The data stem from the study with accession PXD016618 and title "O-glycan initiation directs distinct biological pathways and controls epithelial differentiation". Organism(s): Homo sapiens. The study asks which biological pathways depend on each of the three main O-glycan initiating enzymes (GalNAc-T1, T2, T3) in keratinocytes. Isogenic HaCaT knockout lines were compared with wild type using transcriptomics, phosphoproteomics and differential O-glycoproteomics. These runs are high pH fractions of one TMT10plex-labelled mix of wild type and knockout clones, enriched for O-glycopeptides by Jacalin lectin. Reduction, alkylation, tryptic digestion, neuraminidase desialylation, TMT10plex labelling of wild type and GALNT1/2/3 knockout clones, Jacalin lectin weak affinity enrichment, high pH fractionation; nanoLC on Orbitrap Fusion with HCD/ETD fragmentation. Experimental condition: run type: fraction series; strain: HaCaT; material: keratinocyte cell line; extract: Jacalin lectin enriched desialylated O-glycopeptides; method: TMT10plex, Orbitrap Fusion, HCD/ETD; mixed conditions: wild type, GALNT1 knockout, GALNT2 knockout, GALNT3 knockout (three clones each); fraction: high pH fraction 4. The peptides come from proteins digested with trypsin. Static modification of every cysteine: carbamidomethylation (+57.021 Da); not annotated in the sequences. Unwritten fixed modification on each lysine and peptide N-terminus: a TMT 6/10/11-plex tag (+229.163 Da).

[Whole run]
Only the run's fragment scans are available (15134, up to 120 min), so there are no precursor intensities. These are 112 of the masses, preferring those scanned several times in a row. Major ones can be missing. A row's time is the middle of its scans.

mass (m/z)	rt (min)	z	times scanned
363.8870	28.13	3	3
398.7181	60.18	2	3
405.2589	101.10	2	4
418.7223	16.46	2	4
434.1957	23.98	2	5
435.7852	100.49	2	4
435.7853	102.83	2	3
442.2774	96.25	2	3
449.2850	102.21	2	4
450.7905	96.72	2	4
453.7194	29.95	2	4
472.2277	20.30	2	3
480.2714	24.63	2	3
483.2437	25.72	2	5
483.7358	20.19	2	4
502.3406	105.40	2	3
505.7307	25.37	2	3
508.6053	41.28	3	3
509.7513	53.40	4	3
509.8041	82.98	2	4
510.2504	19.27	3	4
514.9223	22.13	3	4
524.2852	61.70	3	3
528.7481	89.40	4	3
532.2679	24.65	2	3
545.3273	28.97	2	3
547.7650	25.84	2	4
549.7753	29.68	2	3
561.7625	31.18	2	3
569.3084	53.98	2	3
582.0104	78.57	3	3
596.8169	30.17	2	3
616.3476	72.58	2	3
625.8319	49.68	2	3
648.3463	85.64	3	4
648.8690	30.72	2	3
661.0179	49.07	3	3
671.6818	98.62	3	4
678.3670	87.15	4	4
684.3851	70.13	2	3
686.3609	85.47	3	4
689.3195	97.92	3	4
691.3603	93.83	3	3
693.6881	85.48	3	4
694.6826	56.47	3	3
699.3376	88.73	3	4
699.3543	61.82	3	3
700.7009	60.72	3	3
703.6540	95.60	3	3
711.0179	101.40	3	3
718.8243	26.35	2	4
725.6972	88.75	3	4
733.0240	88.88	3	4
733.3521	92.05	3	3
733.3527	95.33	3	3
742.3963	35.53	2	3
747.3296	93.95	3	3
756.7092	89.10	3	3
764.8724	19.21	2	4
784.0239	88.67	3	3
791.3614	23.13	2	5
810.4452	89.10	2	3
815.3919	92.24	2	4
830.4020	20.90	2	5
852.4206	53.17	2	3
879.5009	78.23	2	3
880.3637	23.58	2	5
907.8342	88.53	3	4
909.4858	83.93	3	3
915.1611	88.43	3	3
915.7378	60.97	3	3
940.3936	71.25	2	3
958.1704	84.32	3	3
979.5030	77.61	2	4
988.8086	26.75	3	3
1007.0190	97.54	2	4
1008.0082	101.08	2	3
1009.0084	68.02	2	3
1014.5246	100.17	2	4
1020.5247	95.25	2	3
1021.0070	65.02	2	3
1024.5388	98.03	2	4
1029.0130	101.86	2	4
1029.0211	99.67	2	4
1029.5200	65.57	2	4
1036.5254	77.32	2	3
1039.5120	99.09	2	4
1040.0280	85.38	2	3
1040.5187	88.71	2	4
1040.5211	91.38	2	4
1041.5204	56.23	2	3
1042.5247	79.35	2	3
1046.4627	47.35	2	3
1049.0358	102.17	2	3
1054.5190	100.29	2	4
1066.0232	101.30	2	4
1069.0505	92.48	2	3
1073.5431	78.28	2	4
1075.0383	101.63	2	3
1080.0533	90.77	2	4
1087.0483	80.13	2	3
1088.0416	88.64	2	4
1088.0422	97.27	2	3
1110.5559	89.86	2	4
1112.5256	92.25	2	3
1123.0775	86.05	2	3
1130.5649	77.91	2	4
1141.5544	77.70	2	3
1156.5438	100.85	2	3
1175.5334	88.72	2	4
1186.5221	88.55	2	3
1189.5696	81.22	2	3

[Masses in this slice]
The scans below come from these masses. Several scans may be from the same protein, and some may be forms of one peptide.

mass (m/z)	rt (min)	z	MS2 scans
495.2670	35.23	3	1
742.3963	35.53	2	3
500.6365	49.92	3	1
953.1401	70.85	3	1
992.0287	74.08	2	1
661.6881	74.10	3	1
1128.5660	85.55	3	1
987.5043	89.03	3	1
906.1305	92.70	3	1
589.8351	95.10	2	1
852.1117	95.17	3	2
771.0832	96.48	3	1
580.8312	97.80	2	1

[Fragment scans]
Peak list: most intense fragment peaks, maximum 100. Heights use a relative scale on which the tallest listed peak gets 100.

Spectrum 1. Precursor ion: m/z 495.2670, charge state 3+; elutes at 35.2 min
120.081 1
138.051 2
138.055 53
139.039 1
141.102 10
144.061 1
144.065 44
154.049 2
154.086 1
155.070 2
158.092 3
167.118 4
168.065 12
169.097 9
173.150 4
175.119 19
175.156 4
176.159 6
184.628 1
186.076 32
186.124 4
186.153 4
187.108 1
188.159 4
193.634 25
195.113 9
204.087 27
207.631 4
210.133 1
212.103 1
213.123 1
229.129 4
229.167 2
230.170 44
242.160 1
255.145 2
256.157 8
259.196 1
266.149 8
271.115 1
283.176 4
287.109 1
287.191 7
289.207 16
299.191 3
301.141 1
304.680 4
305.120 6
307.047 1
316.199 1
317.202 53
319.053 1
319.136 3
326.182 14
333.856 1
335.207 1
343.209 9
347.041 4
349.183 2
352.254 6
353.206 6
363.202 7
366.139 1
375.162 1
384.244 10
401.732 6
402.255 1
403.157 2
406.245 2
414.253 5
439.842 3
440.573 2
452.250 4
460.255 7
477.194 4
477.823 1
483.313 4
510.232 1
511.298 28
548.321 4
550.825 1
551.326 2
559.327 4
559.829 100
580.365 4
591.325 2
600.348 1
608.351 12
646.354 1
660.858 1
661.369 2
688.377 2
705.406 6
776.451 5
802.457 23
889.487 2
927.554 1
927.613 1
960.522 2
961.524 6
Call: S(+365.13)PPPPAPAR - 0.90
Source protein: Beta-1,3-galactosyltransferase 6 (B3GALT6, Q96L58)
Annotation: y(1) (175.119), y(3) (343.209), y(6)++ (304.680), y(7)++ (353.206), y(8) (802.457), y(8)++ (401.732), b(1) (317.202), b(2) (414.253), b(5) (705.406), b(6) (776.451), y(1)-NH3 (158.092), y(2)-NH3 (229.129), y(3)-NH3 (326.182), y(6)-NH3 (591.325), y(7)-NH3 (688.377), a(1) (289.207), a(3) (483.313), HexNAc fragment (138.055), HexNAc fragment (144.065), HexNAc-2H2O (168.065), HexNAc-H2O (186.076), HexNAc (204.087), HexHexNAc (366.139), Y0++ (559.829), Y1++ (661.369), int(PA-CO) (141.102), int(PP-CO) (167.118), int(PA) (169.097), int(PP) (195.113), int(PPA) (266.149), int(PPPA) (363.202), int(PPPPA) (460.255), cleaved tag (230.170)

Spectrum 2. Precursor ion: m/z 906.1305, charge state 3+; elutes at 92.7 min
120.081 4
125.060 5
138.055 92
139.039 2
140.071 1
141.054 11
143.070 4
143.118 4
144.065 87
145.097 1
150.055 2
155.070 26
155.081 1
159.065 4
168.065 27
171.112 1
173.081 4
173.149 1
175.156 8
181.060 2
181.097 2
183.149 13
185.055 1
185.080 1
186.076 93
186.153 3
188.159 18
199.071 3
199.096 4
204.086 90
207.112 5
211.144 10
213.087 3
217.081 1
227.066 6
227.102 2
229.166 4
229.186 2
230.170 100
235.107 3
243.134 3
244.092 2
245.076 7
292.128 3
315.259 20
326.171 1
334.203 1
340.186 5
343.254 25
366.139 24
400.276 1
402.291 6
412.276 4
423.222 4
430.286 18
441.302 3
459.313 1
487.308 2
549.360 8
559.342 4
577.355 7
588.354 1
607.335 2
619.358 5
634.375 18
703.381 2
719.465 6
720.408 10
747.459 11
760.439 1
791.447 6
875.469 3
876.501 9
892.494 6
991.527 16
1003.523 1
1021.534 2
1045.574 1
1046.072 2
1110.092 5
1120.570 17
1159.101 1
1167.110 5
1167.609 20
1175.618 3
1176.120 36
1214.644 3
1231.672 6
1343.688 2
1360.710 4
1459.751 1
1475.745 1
Call: LSFGLEDEPLETATKEN with O-linked sugar of composition HexNAc1Hex1 (+365.132 Da); the site is not settled - 0.90
Source protein: Erlin-2 (ERLIN2, O94905)
Annotation: y(3) (619.358), y(4) (720.408), y(5) (791.447), y(6) (892.494), y(7) (1021.534), y(9) (1231.672), y(10) (1360.710), y(11) (1475.745), b(1) (343.254), b(2) (430.286), b(3) (577.355), b(4) (634.375), b(5) (747.459), b(6) (876.501), b(7) (991.527), b(8) (1120.570), b(11) (1459.751), b(15)++ (1045.574), b(16)++ (1110.092), y(2)-H2O (244.092), y(2)-NH3 (245.076), y(4)-NH3 (703.381), y(6)-NH3 (875.469), y(7)-H2O (1003.523), y(9)-NH3 (1214.644), y(9)-H2O++ (607.335), y(10)-NH3 (1343.688), b(2)-H2O (412.276), b(3)-H2O (559.342), a(1) (315.259), a(2) (402.291), a(3) (549.360), a(5) (719.465), HexNAc fragment (138.055), HexNAc fragment (144.065), HexNAc-2H2O (168.065), HexNAc-H2O (186.076), HexNAc (204.086), HexHexNAc (366.139), Y0++ (1176.120), int(GL-CO) (143.118), int(GL) (171.112), int(PL-CO) (183.149), int(SF-CO) (207.112), int(PL) (211.144), int(EP) (227.102), int(SF) (235.107), int(LE) (243.134), int(SFG) (292.128), int(EPL) (340.186), int(TK-H2O) (441.302), int(TK) (459.313), int(KE) (487.308), int(TKE) (588.354), F immonium (120.081), cleaved tag (230.170), b(15)++ isotope (1046.072)

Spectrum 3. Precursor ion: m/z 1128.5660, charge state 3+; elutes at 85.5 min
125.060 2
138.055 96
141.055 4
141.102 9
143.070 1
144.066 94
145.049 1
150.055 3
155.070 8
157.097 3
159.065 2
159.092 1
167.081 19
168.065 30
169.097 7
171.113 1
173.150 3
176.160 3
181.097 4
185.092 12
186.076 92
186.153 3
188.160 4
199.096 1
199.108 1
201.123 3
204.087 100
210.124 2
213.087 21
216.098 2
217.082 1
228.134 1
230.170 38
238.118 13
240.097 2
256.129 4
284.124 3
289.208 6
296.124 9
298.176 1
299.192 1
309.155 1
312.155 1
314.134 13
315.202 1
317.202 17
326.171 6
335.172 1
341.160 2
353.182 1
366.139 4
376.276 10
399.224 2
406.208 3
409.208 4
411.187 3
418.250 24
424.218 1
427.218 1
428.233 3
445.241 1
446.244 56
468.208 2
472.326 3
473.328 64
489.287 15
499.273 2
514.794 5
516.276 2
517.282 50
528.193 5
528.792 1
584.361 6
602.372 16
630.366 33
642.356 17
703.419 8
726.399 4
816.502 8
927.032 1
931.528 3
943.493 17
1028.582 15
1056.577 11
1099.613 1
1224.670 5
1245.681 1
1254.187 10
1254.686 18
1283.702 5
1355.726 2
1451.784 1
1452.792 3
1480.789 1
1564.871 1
Call: no reliable match

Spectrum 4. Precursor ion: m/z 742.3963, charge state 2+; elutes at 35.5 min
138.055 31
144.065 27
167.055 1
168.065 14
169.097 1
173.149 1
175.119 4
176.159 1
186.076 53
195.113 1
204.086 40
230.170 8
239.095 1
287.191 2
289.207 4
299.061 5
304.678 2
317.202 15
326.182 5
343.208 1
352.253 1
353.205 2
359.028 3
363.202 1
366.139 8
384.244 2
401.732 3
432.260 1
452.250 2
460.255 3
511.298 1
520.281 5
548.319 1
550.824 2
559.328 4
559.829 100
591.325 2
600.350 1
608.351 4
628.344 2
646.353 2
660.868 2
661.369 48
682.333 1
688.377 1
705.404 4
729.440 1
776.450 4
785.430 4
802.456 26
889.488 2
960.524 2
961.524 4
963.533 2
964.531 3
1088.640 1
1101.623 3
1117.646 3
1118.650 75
Call: S(+365.13)PPPPAPAR - 0.90
Source protein: Beta-1,3-galactosyltransferase 6 (B3GALT6, Q96L58)
Annotation: y(1) (175.119), y(3) (343.208), y(6)++ (304.678), y(7)++ (353.205), y(8) (802.456), y(8)++ (401.732), b(1) (317.202), b(6) (776.450), y(3)-NH3 (326.182), y(6)-NH3 (591.325), y(7)-NH3 (688.377), y(8)-NH3 (785.430), a(1) (289.207), HexNAc fragment (138.055), HexNAc fragment (144.065), HexNAc-2H2O (168.065), HexNAc-H2O (186.076), HexNAc (204.086), HexHexNAc (366.139), Y0++ (559.829), Y1++ (661.369), Y0 (1118.650), int(PA) (169.097), int(PP) (195.113), int(PPPA) (363.202), int(PPPPA) (460.255), cleaved tag (230.170)

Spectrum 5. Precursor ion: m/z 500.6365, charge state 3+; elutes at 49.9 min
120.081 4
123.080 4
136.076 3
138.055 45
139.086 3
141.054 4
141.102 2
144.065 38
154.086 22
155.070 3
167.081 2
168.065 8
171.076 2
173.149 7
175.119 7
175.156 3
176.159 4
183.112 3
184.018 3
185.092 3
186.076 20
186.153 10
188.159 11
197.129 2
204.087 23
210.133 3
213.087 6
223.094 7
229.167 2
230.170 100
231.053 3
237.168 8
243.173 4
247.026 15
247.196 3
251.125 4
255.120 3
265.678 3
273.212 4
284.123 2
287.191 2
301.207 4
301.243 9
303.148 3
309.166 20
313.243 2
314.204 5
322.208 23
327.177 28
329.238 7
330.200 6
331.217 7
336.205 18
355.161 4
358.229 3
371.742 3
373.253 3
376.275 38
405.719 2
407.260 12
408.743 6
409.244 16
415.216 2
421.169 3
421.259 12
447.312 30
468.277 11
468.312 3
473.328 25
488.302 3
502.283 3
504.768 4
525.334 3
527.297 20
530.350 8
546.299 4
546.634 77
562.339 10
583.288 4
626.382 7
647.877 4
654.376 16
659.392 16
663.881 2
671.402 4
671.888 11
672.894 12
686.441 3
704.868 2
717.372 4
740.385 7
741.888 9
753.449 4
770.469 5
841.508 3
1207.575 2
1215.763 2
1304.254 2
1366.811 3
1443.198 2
Call: VRGEVAPDAK - 0.99
Source protein: Galectin-1 (LGALS1, P09382)
Annotation: y(1) (376.275), y(2) (447.312), y(3) (562.339), y(4) (659.392), y(4)++ (330.200), b(1) (329.238), b(2)++ (243.173), b(4) (671.402), b(4)++ (336.205), b(5) (770.469), b(6) (841.508), b(6)++ (421.259), b(8)++ (527.297), b(2)-NH3 (468.312), b(3)-NH3 (525.334), b(4)-NH3 (654.376), b(5)-NH3 (753.449), a(1) (301.243), int(APD) (284.123), int(APDA) (355.161), cleaved tag (230.170)

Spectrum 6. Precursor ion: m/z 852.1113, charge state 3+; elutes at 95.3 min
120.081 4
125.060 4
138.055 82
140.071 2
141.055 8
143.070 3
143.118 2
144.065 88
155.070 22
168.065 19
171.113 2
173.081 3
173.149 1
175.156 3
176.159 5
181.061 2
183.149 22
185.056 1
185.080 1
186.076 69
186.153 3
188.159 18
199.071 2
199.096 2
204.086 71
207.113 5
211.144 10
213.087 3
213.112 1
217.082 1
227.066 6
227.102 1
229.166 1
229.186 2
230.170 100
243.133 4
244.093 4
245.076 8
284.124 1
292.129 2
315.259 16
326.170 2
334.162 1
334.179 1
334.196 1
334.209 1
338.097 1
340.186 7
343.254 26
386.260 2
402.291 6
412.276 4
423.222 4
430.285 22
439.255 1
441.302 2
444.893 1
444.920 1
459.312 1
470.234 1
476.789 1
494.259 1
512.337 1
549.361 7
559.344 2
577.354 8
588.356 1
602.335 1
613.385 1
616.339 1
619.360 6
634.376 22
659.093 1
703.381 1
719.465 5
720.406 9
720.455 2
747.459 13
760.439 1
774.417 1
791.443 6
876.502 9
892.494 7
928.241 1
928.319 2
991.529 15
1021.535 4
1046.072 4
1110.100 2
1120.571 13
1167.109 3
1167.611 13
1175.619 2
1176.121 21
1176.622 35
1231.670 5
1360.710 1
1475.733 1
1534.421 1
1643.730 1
Call: LSFGLEDEPLETATKEN plus O-linked sugar of composition HexNAc1 (+203.079 Da), site not determined - 0.90
Source protein: Erlin-2 (ERLIN2, O94905)
Annotation: y(3) (619.360), y(4) (720.406), y(5) (791.443), y(6) (892.494), y(7) (1021.535), y(9) (1231.670), y(9)++ (616.339), y(10) (1360.710), y(11) (1475.733), b(1) (343.254), b(2) (430.285), b(3) (577.354), b(4) (634.376), b(5) (747.459), b(6) (876.502), b(7) (991.529), b(8) (1120.571), b(16)++ (1110.100), y(2)-H2O (244.093), y(2)-NH3 (245.076), y(3)-NH3 (602.335), y(4)-NH3 (703.381), y(5)-NH3 (774.417), b(2)-H2O (412.276), b(3)-H2O (559.344), a(1) (315.259), a(2) (402.291), a(3) (549.361), a(5) (719.465), HexNAc fragment (138.055), HexNAc fragment (144.065), HexNAc-2H2O (168.065), HexNAc-H2O (186.076), HexNAc (204.086), Y0++ (1176.121), int(GL-CO) (143.118), int(GL) (171.113), int(PL-CO) (183.149), int(PL) (211.144), int(EP) (227.102), int(LE) (243.133), int(SFG) (292.129), int(EPL) (340.186), int(TK-H2O) (441.302), int(TK) (459.312), int(TKE) (588.356), F immonium (120.081), cleaved tag (230.170), Y0++ isotope (1176.622)

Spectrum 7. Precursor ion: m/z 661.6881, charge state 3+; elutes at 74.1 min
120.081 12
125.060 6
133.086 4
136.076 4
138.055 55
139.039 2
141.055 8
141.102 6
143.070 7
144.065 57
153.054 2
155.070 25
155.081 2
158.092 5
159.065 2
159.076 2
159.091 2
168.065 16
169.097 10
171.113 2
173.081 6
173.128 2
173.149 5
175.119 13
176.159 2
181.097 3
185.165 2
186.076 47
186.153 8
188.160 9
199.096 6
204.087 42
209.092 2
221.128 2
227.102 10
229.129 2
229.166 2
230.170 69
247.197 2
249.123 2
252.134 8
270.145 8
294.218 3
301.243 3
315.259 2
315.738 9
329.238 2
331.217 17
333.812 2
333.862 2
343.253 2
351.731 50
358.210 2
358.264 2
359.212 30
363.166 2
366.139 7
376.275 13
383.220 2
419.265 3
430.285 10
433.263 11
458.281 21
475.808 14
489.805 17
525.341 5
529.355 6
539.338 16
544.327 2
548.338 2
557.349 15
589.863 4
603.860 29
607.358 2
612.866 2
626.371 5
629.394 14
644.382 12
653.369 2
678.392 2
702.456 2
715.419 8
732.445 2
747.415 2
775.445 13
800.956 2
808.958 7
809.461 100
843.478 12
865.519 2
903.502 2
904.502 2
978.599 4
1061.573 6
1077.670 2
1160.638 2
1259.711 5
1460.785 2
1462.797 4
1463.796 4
Call: EVVSAQPATFLAR with O-linked sugar of composition HexNAc1Hex1 (+365.132 Da) (unlocalised) - 0.90
Source protein: Progranulin (GRN, P28799)
Annotation: y(1) (175.119), y(5) (607.358), y(6) (678.392), y(7) (775.445), y(8) (903.502), y(10) (1061.573), y(11) (1160.638), y(12) (1259.711), b(1) (359.212), b(2) (458.281), b(3) (557.349), b(4) (644.382), b(5) (715.419), b(6) (843.478), y(1)-NH3 (158.092), y(2)-NH3 (229.129), b(3)-H2O (539.338), b(4)-H2O (626.371), a(1) (331.217), a(2) (430.285), a(3) (529.355), HexNAc fragment (138.055), HexNAc fragment (144.065), HexNAc-2H2O (168.065), HexNAc-H2O (186.076), HexNAc (204.087), HexHexNAc (366.139), Y0++ (809.461), int(PA-CO) (141.102), int(SA) (159.076), int(PA) (169.097), int(TF-CO) (221.128), int(TF) (249.123), int(PAT-H2O) (252.134), int(PAT) (270.145), F immonium (120.081), cleaved tag (230.170), y(8) isotope (904.502)

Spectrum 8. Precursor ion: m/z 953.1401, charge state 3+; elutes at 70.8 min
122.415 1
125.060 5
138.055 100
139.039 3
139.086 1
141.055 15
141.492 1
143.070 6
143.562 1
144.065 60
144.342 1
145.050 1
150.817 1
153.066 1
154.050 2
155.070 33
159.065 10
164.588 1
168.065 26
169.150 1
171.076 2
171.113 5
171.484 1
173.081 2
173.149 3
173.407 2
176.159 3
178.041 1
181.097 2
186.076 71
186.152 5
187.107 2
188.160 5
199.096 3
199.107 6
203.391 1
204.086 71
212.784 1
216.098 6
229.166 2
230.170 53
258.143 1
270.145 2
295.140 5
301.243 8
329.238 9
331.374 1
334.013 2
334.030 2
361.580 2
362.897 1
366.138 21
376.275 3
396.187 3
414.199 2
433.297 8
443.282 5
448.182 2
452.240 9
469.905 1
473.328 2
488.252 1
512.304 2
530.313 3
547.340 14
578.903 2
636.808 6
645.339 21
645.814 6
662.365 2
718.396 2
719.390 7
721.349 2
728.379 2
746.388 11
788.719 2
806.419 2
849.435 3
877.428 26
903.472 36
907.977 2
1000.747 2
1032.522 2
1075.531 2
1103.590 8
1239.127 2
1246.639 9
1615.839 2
Call: VNSDTMPTNTVSLPSGDNGK plus O-linked sugar of composition HexNAc1Hex1 (+365.132 Da), site not determined - 0.90
Source protein: Teneurin-3 (TENM3, Q9P273)
Annotation: y(1) (376.275), y(2) (433.297), y(3) (547.340), y(4) (662.365), y(5) (719.390), y(6) (806.419), y(7) (903.472), y(7)++ (452.240), y(9) (1103.590), y(14) (1615.839), b(1) (329.238), b(2) (443.282), b(3) (530.313), b(4) (645.339), b(5) (746.388), b(6) (877.428), b(8) (1075.531), b(3)-H2O (512.304), b(5)-H2O (728.379), a(1) (301.243), a(5) (718.396), a(6) (849.435), HexNAc fragment (138.055), HexNAc fragment (144.065), HexNAc-2H2O (168.065), HexNAc-H2O (186.076), HexNAc (204.086), HexHexNAc (366.138), Y0++ (1246.639), int(PT-CO) (171.113), int(PT-H2O) (181.097), int(VS) (187.107), int(PT) (199.107), int(TN) (216.098), int(PTNT) (414.199), cleaved tag (230.170)

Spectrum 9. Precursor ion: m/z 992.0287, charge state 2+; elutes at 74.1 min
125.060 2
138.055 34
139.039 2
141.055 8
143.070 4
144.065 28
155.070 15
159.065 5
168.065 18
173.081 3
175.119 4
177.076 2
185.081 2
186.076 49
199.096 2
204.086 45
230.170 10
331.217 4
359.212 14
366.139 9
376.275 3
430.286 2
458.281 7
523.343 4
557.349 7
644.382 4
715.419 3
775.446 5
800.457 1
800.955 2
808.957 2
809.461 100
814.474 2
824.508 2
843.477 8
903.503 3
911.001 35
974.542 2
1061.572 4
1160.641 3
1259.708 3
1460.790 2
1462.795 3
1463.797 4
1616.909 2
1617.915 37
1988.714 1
Call: EVVSAQPATFLAR with O-linked sugar of composition HexNAc1Hex1 (+365.132 Da); the site is not settled - 0.90
Source protein: Progranulin (GRN, P28799)
Annotation: y(1) (175.119), y(7) (775.446), y(8) (903.503), y(9) (974.542), y(10) (1061.572), y(11) (1160.641), b(1) (359.212), b(2) (458.281), b(3) (557.349), b(4) (644.382), b(5) (715.419), b(6) (843.477), a(1) (331.217), a(2) (430.286), HexNAc fragment (138.055), HexNAc fragment (144.065), HexNAc-2H2O (168.065), HexNAc-H2O (186.076), HexNAc (204.086), HexHexNAc (366.139), Y0++ (809.461), Y1++ (911.001), Y0 (1617.915), cleaved tag (230.170)

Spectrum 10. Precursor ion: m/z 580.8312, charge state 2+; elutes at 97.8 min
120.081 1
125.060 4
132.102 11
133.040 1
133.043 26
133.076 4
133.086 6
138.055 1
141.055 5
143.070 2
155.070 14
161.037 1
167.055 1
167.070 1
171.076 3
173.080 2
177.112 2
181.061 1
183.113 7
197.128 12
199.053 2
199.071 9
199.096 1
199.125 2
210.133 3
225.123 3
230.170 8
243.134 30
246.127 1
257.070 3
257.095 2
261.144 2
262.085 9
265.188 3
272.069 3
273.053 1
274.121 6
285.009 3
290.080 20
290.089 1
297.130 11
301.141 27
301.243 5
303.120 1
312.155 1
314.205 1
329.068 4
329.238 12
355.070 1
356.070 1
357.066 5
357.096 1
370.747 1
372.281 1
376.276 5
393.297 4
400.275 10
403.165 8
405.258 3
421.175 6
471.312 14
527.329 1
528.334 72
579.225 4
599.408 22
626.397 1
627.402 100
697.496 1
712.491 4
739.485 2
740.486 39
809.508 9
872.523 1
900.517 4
Call: VAAGVLCEL - 0.99
Source protein: Junction plakoglobin (JUP, P14923) (or a close relative)
Annotation: y(1) (132.102), y(2) (261.144), y(3) (421.175), b(1) (329.238), b(2) (400.275), b(3) (471.312), b(4) (528.334), b(5) (627.402), b(6) (740.486), b(7) (900.517), y(2)-H2O (243.134), y(3)-H2O (403.165), a(1) (301.243), a(2) (372.281), a(5) (599.408), a(6) (712.491), a(7) (872.523), int(LC-CO) (246.127), int(CE-CO) (262.085), int(CE-H2O) (272.069), int(LC) (274.121), int(CE) (290.080), C(cam) immonium (133.043), cleaved tag (230.170)

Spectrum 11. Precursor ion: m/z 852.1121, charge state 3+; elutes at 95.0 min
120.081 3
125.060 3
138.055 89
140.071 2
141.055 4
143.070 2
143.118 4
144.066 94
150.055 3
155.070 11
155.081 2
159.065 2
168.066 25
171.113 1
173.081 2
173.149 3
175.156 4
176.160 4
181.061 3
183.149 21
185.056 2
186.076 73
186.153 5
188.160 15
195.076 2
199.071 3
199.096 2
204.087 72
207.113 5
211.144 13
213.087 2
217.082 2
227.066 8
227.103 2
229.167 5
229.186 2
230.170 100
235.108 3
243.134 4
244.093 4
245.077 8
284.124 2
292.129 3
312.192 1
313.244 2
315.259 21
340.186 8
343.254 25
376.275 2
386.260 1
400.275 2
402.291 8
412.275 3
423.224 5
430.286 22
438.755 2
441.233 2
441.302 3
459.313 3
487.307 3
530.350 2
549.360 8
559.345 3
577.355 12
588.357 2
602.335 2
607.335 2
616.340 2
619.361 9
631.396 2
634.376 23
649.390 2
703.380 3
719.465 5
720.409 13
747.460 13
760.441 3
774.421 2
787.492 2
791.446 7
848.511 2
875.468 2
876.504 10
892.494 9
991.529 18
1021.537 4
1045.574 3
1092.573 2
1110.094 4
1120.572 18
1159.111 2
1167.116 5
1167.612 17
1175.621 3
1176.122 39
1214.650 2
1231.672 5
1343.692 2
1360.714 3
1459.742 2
Call: LSFGLEDEPLETATKEN with O-linked sugar of composition HexNAc1 (+203.079 Da) (unlocalised) - 0.90
Source protein: Erlin-2 (ERLIN2, O94905)
Annotation: y(3) (619.361), y(4) (720.409), y(5) (791.446), y(6) (892.494), y(7) (1021.537), y(9) (1231.672), y(9)++ (616.340), y(10) (1360.714), b(1) (343.254), b(2) (430.286), b(3) (577.355), b(4) (634.376), b(5) (747.460), b(6) (876.504), b(7) (991.529), b(8) (1120.572), b(11) (1459.742), b(15)++ (1045.574), b(16)++ (1110.094), y(2)-H2O (244.093), y(2)-NH3 (245.077), y(3)-NH3 (602.335), y(4)-NH3 (703.380), y(5)-NH3 (774.421), y(6)-NH3 (875.468), y(9)-NH3 (1214.650), y(9)-H2O++ (607.335), y(10)-NH3 (1343.692), b(2)-H2O (412.275), b(3)-H2O (559.345), a(1) (315.259), a(2) (402.291), a(3) (549.360), a(5) (719.465), a(6) (848.511), a(8) (1092.573), HexNAc fragment (138.055), HexNAc fragment (144.066), HexNAc-2H2O (168.066), HexNAc-H2O (186.076), HexNAc (204.087), Y0++ (1176.122), int(GL-CO) (143.118), int(GL) (171.113), int(PL-CO) (183.149), int(SF-CO) (207.113), int(PL) (211.144), int(EP) (227.103), int(SF) (235.108), int(LE) (243.134), int(SFG) (292.129), int(EPL) (340.186), int(PLET) (441.233), int(TK-H2O) (441.302), int(TK) (459.313), int(KE) (487.307), int(ATK) (530.350), int(TKE) (588.357), int(TATK) (631.396), F immonium (120.081), cleaved tag (230.170)

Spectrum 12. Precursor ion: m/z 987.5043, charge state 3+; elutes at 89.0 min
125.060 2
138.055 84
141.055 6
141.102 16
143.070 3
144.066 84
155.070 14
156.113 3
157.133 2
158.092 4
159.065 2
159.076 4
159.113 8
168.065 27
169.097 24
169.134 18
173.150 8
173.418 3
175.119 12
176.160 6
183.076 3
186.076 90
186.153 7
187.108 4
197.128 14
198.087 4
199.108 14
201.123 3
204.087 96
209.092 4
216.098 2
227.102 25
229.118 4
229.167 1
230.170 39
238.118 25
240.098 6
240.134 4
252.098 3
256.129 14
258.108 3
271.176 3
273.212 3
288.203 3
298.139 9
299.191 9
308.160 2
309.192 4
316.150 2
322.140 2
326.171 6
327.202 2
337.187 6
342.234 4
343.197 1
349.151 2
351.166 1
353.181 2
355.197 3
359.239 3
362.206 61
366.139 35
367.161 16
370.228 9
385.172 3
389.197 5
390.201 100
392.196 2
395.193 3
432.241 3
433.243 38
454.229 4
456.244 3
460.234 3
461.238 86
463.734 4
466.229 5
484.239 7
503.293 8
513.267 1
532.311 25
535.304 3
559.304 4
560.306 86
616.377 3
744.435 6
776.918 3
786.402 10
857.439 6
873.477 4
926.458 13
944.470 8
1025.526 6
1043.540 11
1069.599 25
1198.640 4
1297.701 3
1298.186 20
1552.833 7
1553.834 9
Call: CAVPEASVPASVEPVEQLGSALR plus O-linked sugar of composition HexNAc1Hex1 (+365.132 Da), site not determined - 0.90
Source protein: Protein shisa-5 (SHISA5, Q8N114)
Annotation: y(1) (175.119), y(2) (288.203), y(3) (359.239), y(5) (503.293), y(6) (616.377), y(7) (744.435), y(8) (873.477), y(10) (1069.599), y(10)++ (535.304), y(11) (1198.640), y(12) (1297.701), y(15) (1552.833), y(15)++ (776.918), b(1) (390.201), b(2) (461.238), b(3) (560.306), b(5) (786.402), b(6) (857.439), b(7) (944.470), b(8) (1043.540), y(1)-NH3 (158.092), y(2)-NH3 (271.176), b(7)-H2O (926.458), b(8)-H2O (1025.526), a(1) (362.206), a(2) (433.243), a(3) (532.311), HexNAc fragment (138.055), HexNAc fragment (144.066), HexNAc-2H2O (168.065), HexNAc-H2O (186.076), HexNAc (204.087), HexHexNAc (366.139), Y0++ (1298.186), int(PA-CO) (141.102), int(AS) (159.076), int(SV-CO) (159.113), int(PA) (169.097), int(VP-CO) (169.134), int(SV) (187.108), int(VP) (197.128), int(GSA-H2O) (198.087), int(PE-CO) (199.108), int(VE-CO) (201.123), int(PE-H2O) (209.092), int(GSA) (216.098), int(PE) (227.102), int(VE) (229.118), int(PAS-H2O) (238.118), int(EQ-H2O) (240.098), int(PAS) (256.129), int(EQ) (258.108), int(PEA) (298.139), int(VPE-H2O) (308.160), int(SVE) (316.150), int(VPE) (326.171), int(ASVP) (355.197), int(PEAS) (385.172), int(PVEQ) (454.229), int(PEASV) (484.239), cleaved tag (230.170), y(15) isotope (1553.834)

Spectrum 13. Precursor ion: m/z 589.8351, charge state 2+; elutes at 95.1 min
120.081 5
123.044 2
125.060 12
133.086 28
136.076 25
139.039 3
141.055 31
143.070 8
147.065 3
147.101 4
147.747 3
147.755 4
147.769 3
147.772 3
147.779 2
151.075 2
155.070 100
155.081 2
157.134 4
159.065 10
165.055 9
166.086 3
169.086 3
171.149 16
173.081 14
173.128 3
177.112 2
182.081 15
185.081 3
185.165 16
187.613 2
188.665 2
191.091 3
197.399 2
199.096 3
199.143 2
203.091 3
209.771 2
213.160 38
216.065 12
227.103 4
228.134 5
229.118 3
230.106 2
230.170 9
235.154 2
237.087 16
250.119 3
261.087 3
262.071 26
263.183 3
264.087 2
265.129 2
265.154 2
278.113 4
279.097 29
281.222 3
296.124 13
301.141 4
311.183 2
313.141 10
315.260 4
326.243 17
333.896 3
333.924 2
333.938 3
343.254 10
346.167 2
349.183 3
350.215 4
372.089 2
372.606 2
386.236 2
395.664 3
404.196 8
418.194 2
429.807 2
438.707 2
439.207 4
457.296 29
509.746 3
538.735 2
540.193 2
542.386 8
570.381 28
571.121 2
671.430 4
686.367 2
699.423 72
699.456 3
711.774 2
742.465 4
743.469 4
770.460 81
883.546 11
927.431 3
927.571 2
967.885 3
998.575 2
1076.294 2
Call: LNLEAINY - 0.99
Source protein: Galectin-1 (LGALS1, P09382)
Annotation: y(1) (182.081), y(2) (296.124), b(1) (343.254), b(2) (457.296), b(3) (570.381), b(4) (699.423), b(5) (770.460), b(6) (883.546), y(2)-H2O (278.113), y(2)-NH3 (279.097), a(1) (315.260), a(3) (542.386), a(4) (671.430), a(5) (742.465), Y immonium (136.076), cleaved tag (230.170)

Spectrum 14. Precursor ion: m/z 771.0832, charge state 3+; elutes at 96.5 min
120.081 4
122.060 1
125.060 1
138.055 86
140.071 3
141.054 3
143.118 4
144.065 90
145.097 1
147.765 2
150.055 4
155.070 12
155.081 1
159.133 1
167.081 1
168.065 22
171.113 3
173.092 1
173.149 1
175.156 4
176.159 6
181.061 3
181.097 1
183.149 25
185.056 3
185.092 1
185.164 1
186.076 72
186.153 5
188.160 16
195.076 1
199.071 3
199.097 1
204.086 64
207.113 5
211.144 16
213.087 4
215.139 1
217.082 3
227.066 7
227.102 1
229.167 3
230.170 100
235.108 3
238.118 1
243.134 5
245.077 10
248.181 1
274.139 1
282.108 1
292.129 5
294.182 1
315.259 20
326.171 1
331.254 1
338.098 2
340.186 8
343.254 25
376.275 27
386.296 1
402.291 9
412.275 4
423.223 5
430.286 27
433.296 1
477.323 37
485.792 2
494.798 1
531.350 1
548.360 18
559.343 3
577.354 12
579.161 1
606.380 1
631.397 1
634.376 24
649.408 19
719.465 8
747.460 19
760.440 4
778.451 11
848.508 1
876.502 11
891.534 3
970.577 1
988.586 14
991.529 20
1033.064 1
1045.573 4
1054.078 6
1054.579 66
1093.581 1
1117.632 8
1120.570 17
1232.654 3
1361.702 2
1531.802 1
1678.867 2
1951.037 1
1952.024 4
Call: LSFGLEDEPLETATK, carrying O-linked sugar of composition HexNAc1 (+203.079 Da) at an undetermined site - 0.90
Source protein: Erlin-2 (ERLIN2, O94905)
Annotation: y(1) (376.275), y(2) (477.323), y(3) (548.360), y(4) (649.408), y(5) (778.451), y(6) (891.534), y(7) (988.586), y(7)++ (494.798), y(8) (1117.632), y(9) (1232.654), y(10) (1361.702), y(12) (1531.802), y(13) (1678.867), b(1) (343.254), b(2) (430.286), b(3) (577.354), b(4) (634.376), b(5) (747.460), b(6) (876.502), b(7) (991.529), b(8) (1120.570), y(4)-H2O (631.397), y(5)-H2O (760.440), y(7)-H2O (970.577), y(7)-H2O++ (485.792), b(2)-H2O (412.275), b(3)-H2O (559.343), a(1) (315.259), a(2) (402.291), a(4) (606.380), a(5) (719.465), a(6) (848.508), HexNAc fragment (138.055), HexNAc fragment (144.065), HexNAc-2H2O (168.065), HexNAc-H2O (186.076), HexNAc (204.086), Y0++ (1054.579), int(GL-CO) (143.118), int(TA-CO) (145.097), int(TA-H2O) (155.081), int(GL) (171.113), int(TA) (173.092), int(PL-CO) (183.149), int(SF-CO) (207.113), int(PL) (211.144), int(LE-CO) (215.139), int(ED-CO) (217.082), int(ED-H2O) (227.066), int(EP) (227.102), int(SF) (235.108), int(LE) (243.134), int(ED) (245.077), int(TAT) (274.139), int(SFG) (292.129), int(EPL) (340.186), F immonium (120.081), cleaved tag (230.170)

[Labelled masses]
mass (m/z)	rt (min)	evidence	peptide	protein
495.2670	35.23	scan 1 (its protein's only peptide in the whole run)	S(+365.13)PPPPAPAR	B3GALT6 (rests on one peptide)
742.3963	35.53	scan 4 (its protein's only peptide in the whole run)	S(+365.13)PPPPAPAR	B3GALT6 (rests on one peptide)
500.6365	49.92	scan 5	VRGEVAPDAK	LGALS1
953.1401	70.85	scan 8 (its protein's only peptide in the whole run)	VNSDTMPTNTVSLPSGDNGK, carrying O-linked sugar of composition HexNAc1Hex1 (+365.132 Da) at an undetermined site	TENM3 (rests on one peptide)
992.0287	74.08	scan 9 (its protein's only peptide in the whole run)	EVVSAQPATFLAR + O-linked sugar of composition HexNAc1Hex1 (+365.132 Da) (site open)	GRN (rests on one peptide)
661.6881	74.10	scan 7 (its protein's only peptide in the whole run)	EVVSAQPATFLAR with O-linked sugar of composition HexNAc1Hex1 (+365.132 Da); the site is not settled	GRN (rests on one peptide)
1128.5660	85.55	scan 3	not assigned	-
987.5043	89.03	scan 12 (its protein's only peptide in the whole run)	CAVPEASVPASVEPVEQLGSALR with O-linked sugar of composition HexNAc1Hex1 (+365.132 Da); the site is not settled	SHISA5 (rests on one peptide)
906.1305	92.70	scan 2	LSFGLEDEPLETATKEN with O-linked sugar of composition HexNAc1Hex1 (+365.132 Da); the site is not settled	ERLIN2
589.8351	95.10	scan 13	LNLEAINY	LGALS1
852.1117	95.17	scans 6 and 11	LSFGLEDEPLETATKEN plus O-linked sugar of composition HexNAc1 (+203.079 Da), site not determined	ERLIN2
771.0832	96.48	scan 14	LSFGLEDEPLETATK with O-linked sugar of composition HexNAc1 (+203.079 Da); the site is not settled	ERLIN2
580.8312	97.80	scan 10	VAAGVLCEL	JUP (or a close relative)

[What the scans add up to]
- Scans 2, 6, 11 and 14: 2 peptides of Erlin-2 (ERLIN2, O94905). These scans cover residues 323-339 of its 339 residues.
- Scans 5 and 13: 2 peptides of Galectin-1 (LGALS1, P09382). These scans cover residues 20-29 and 113-120 of its 135 residues.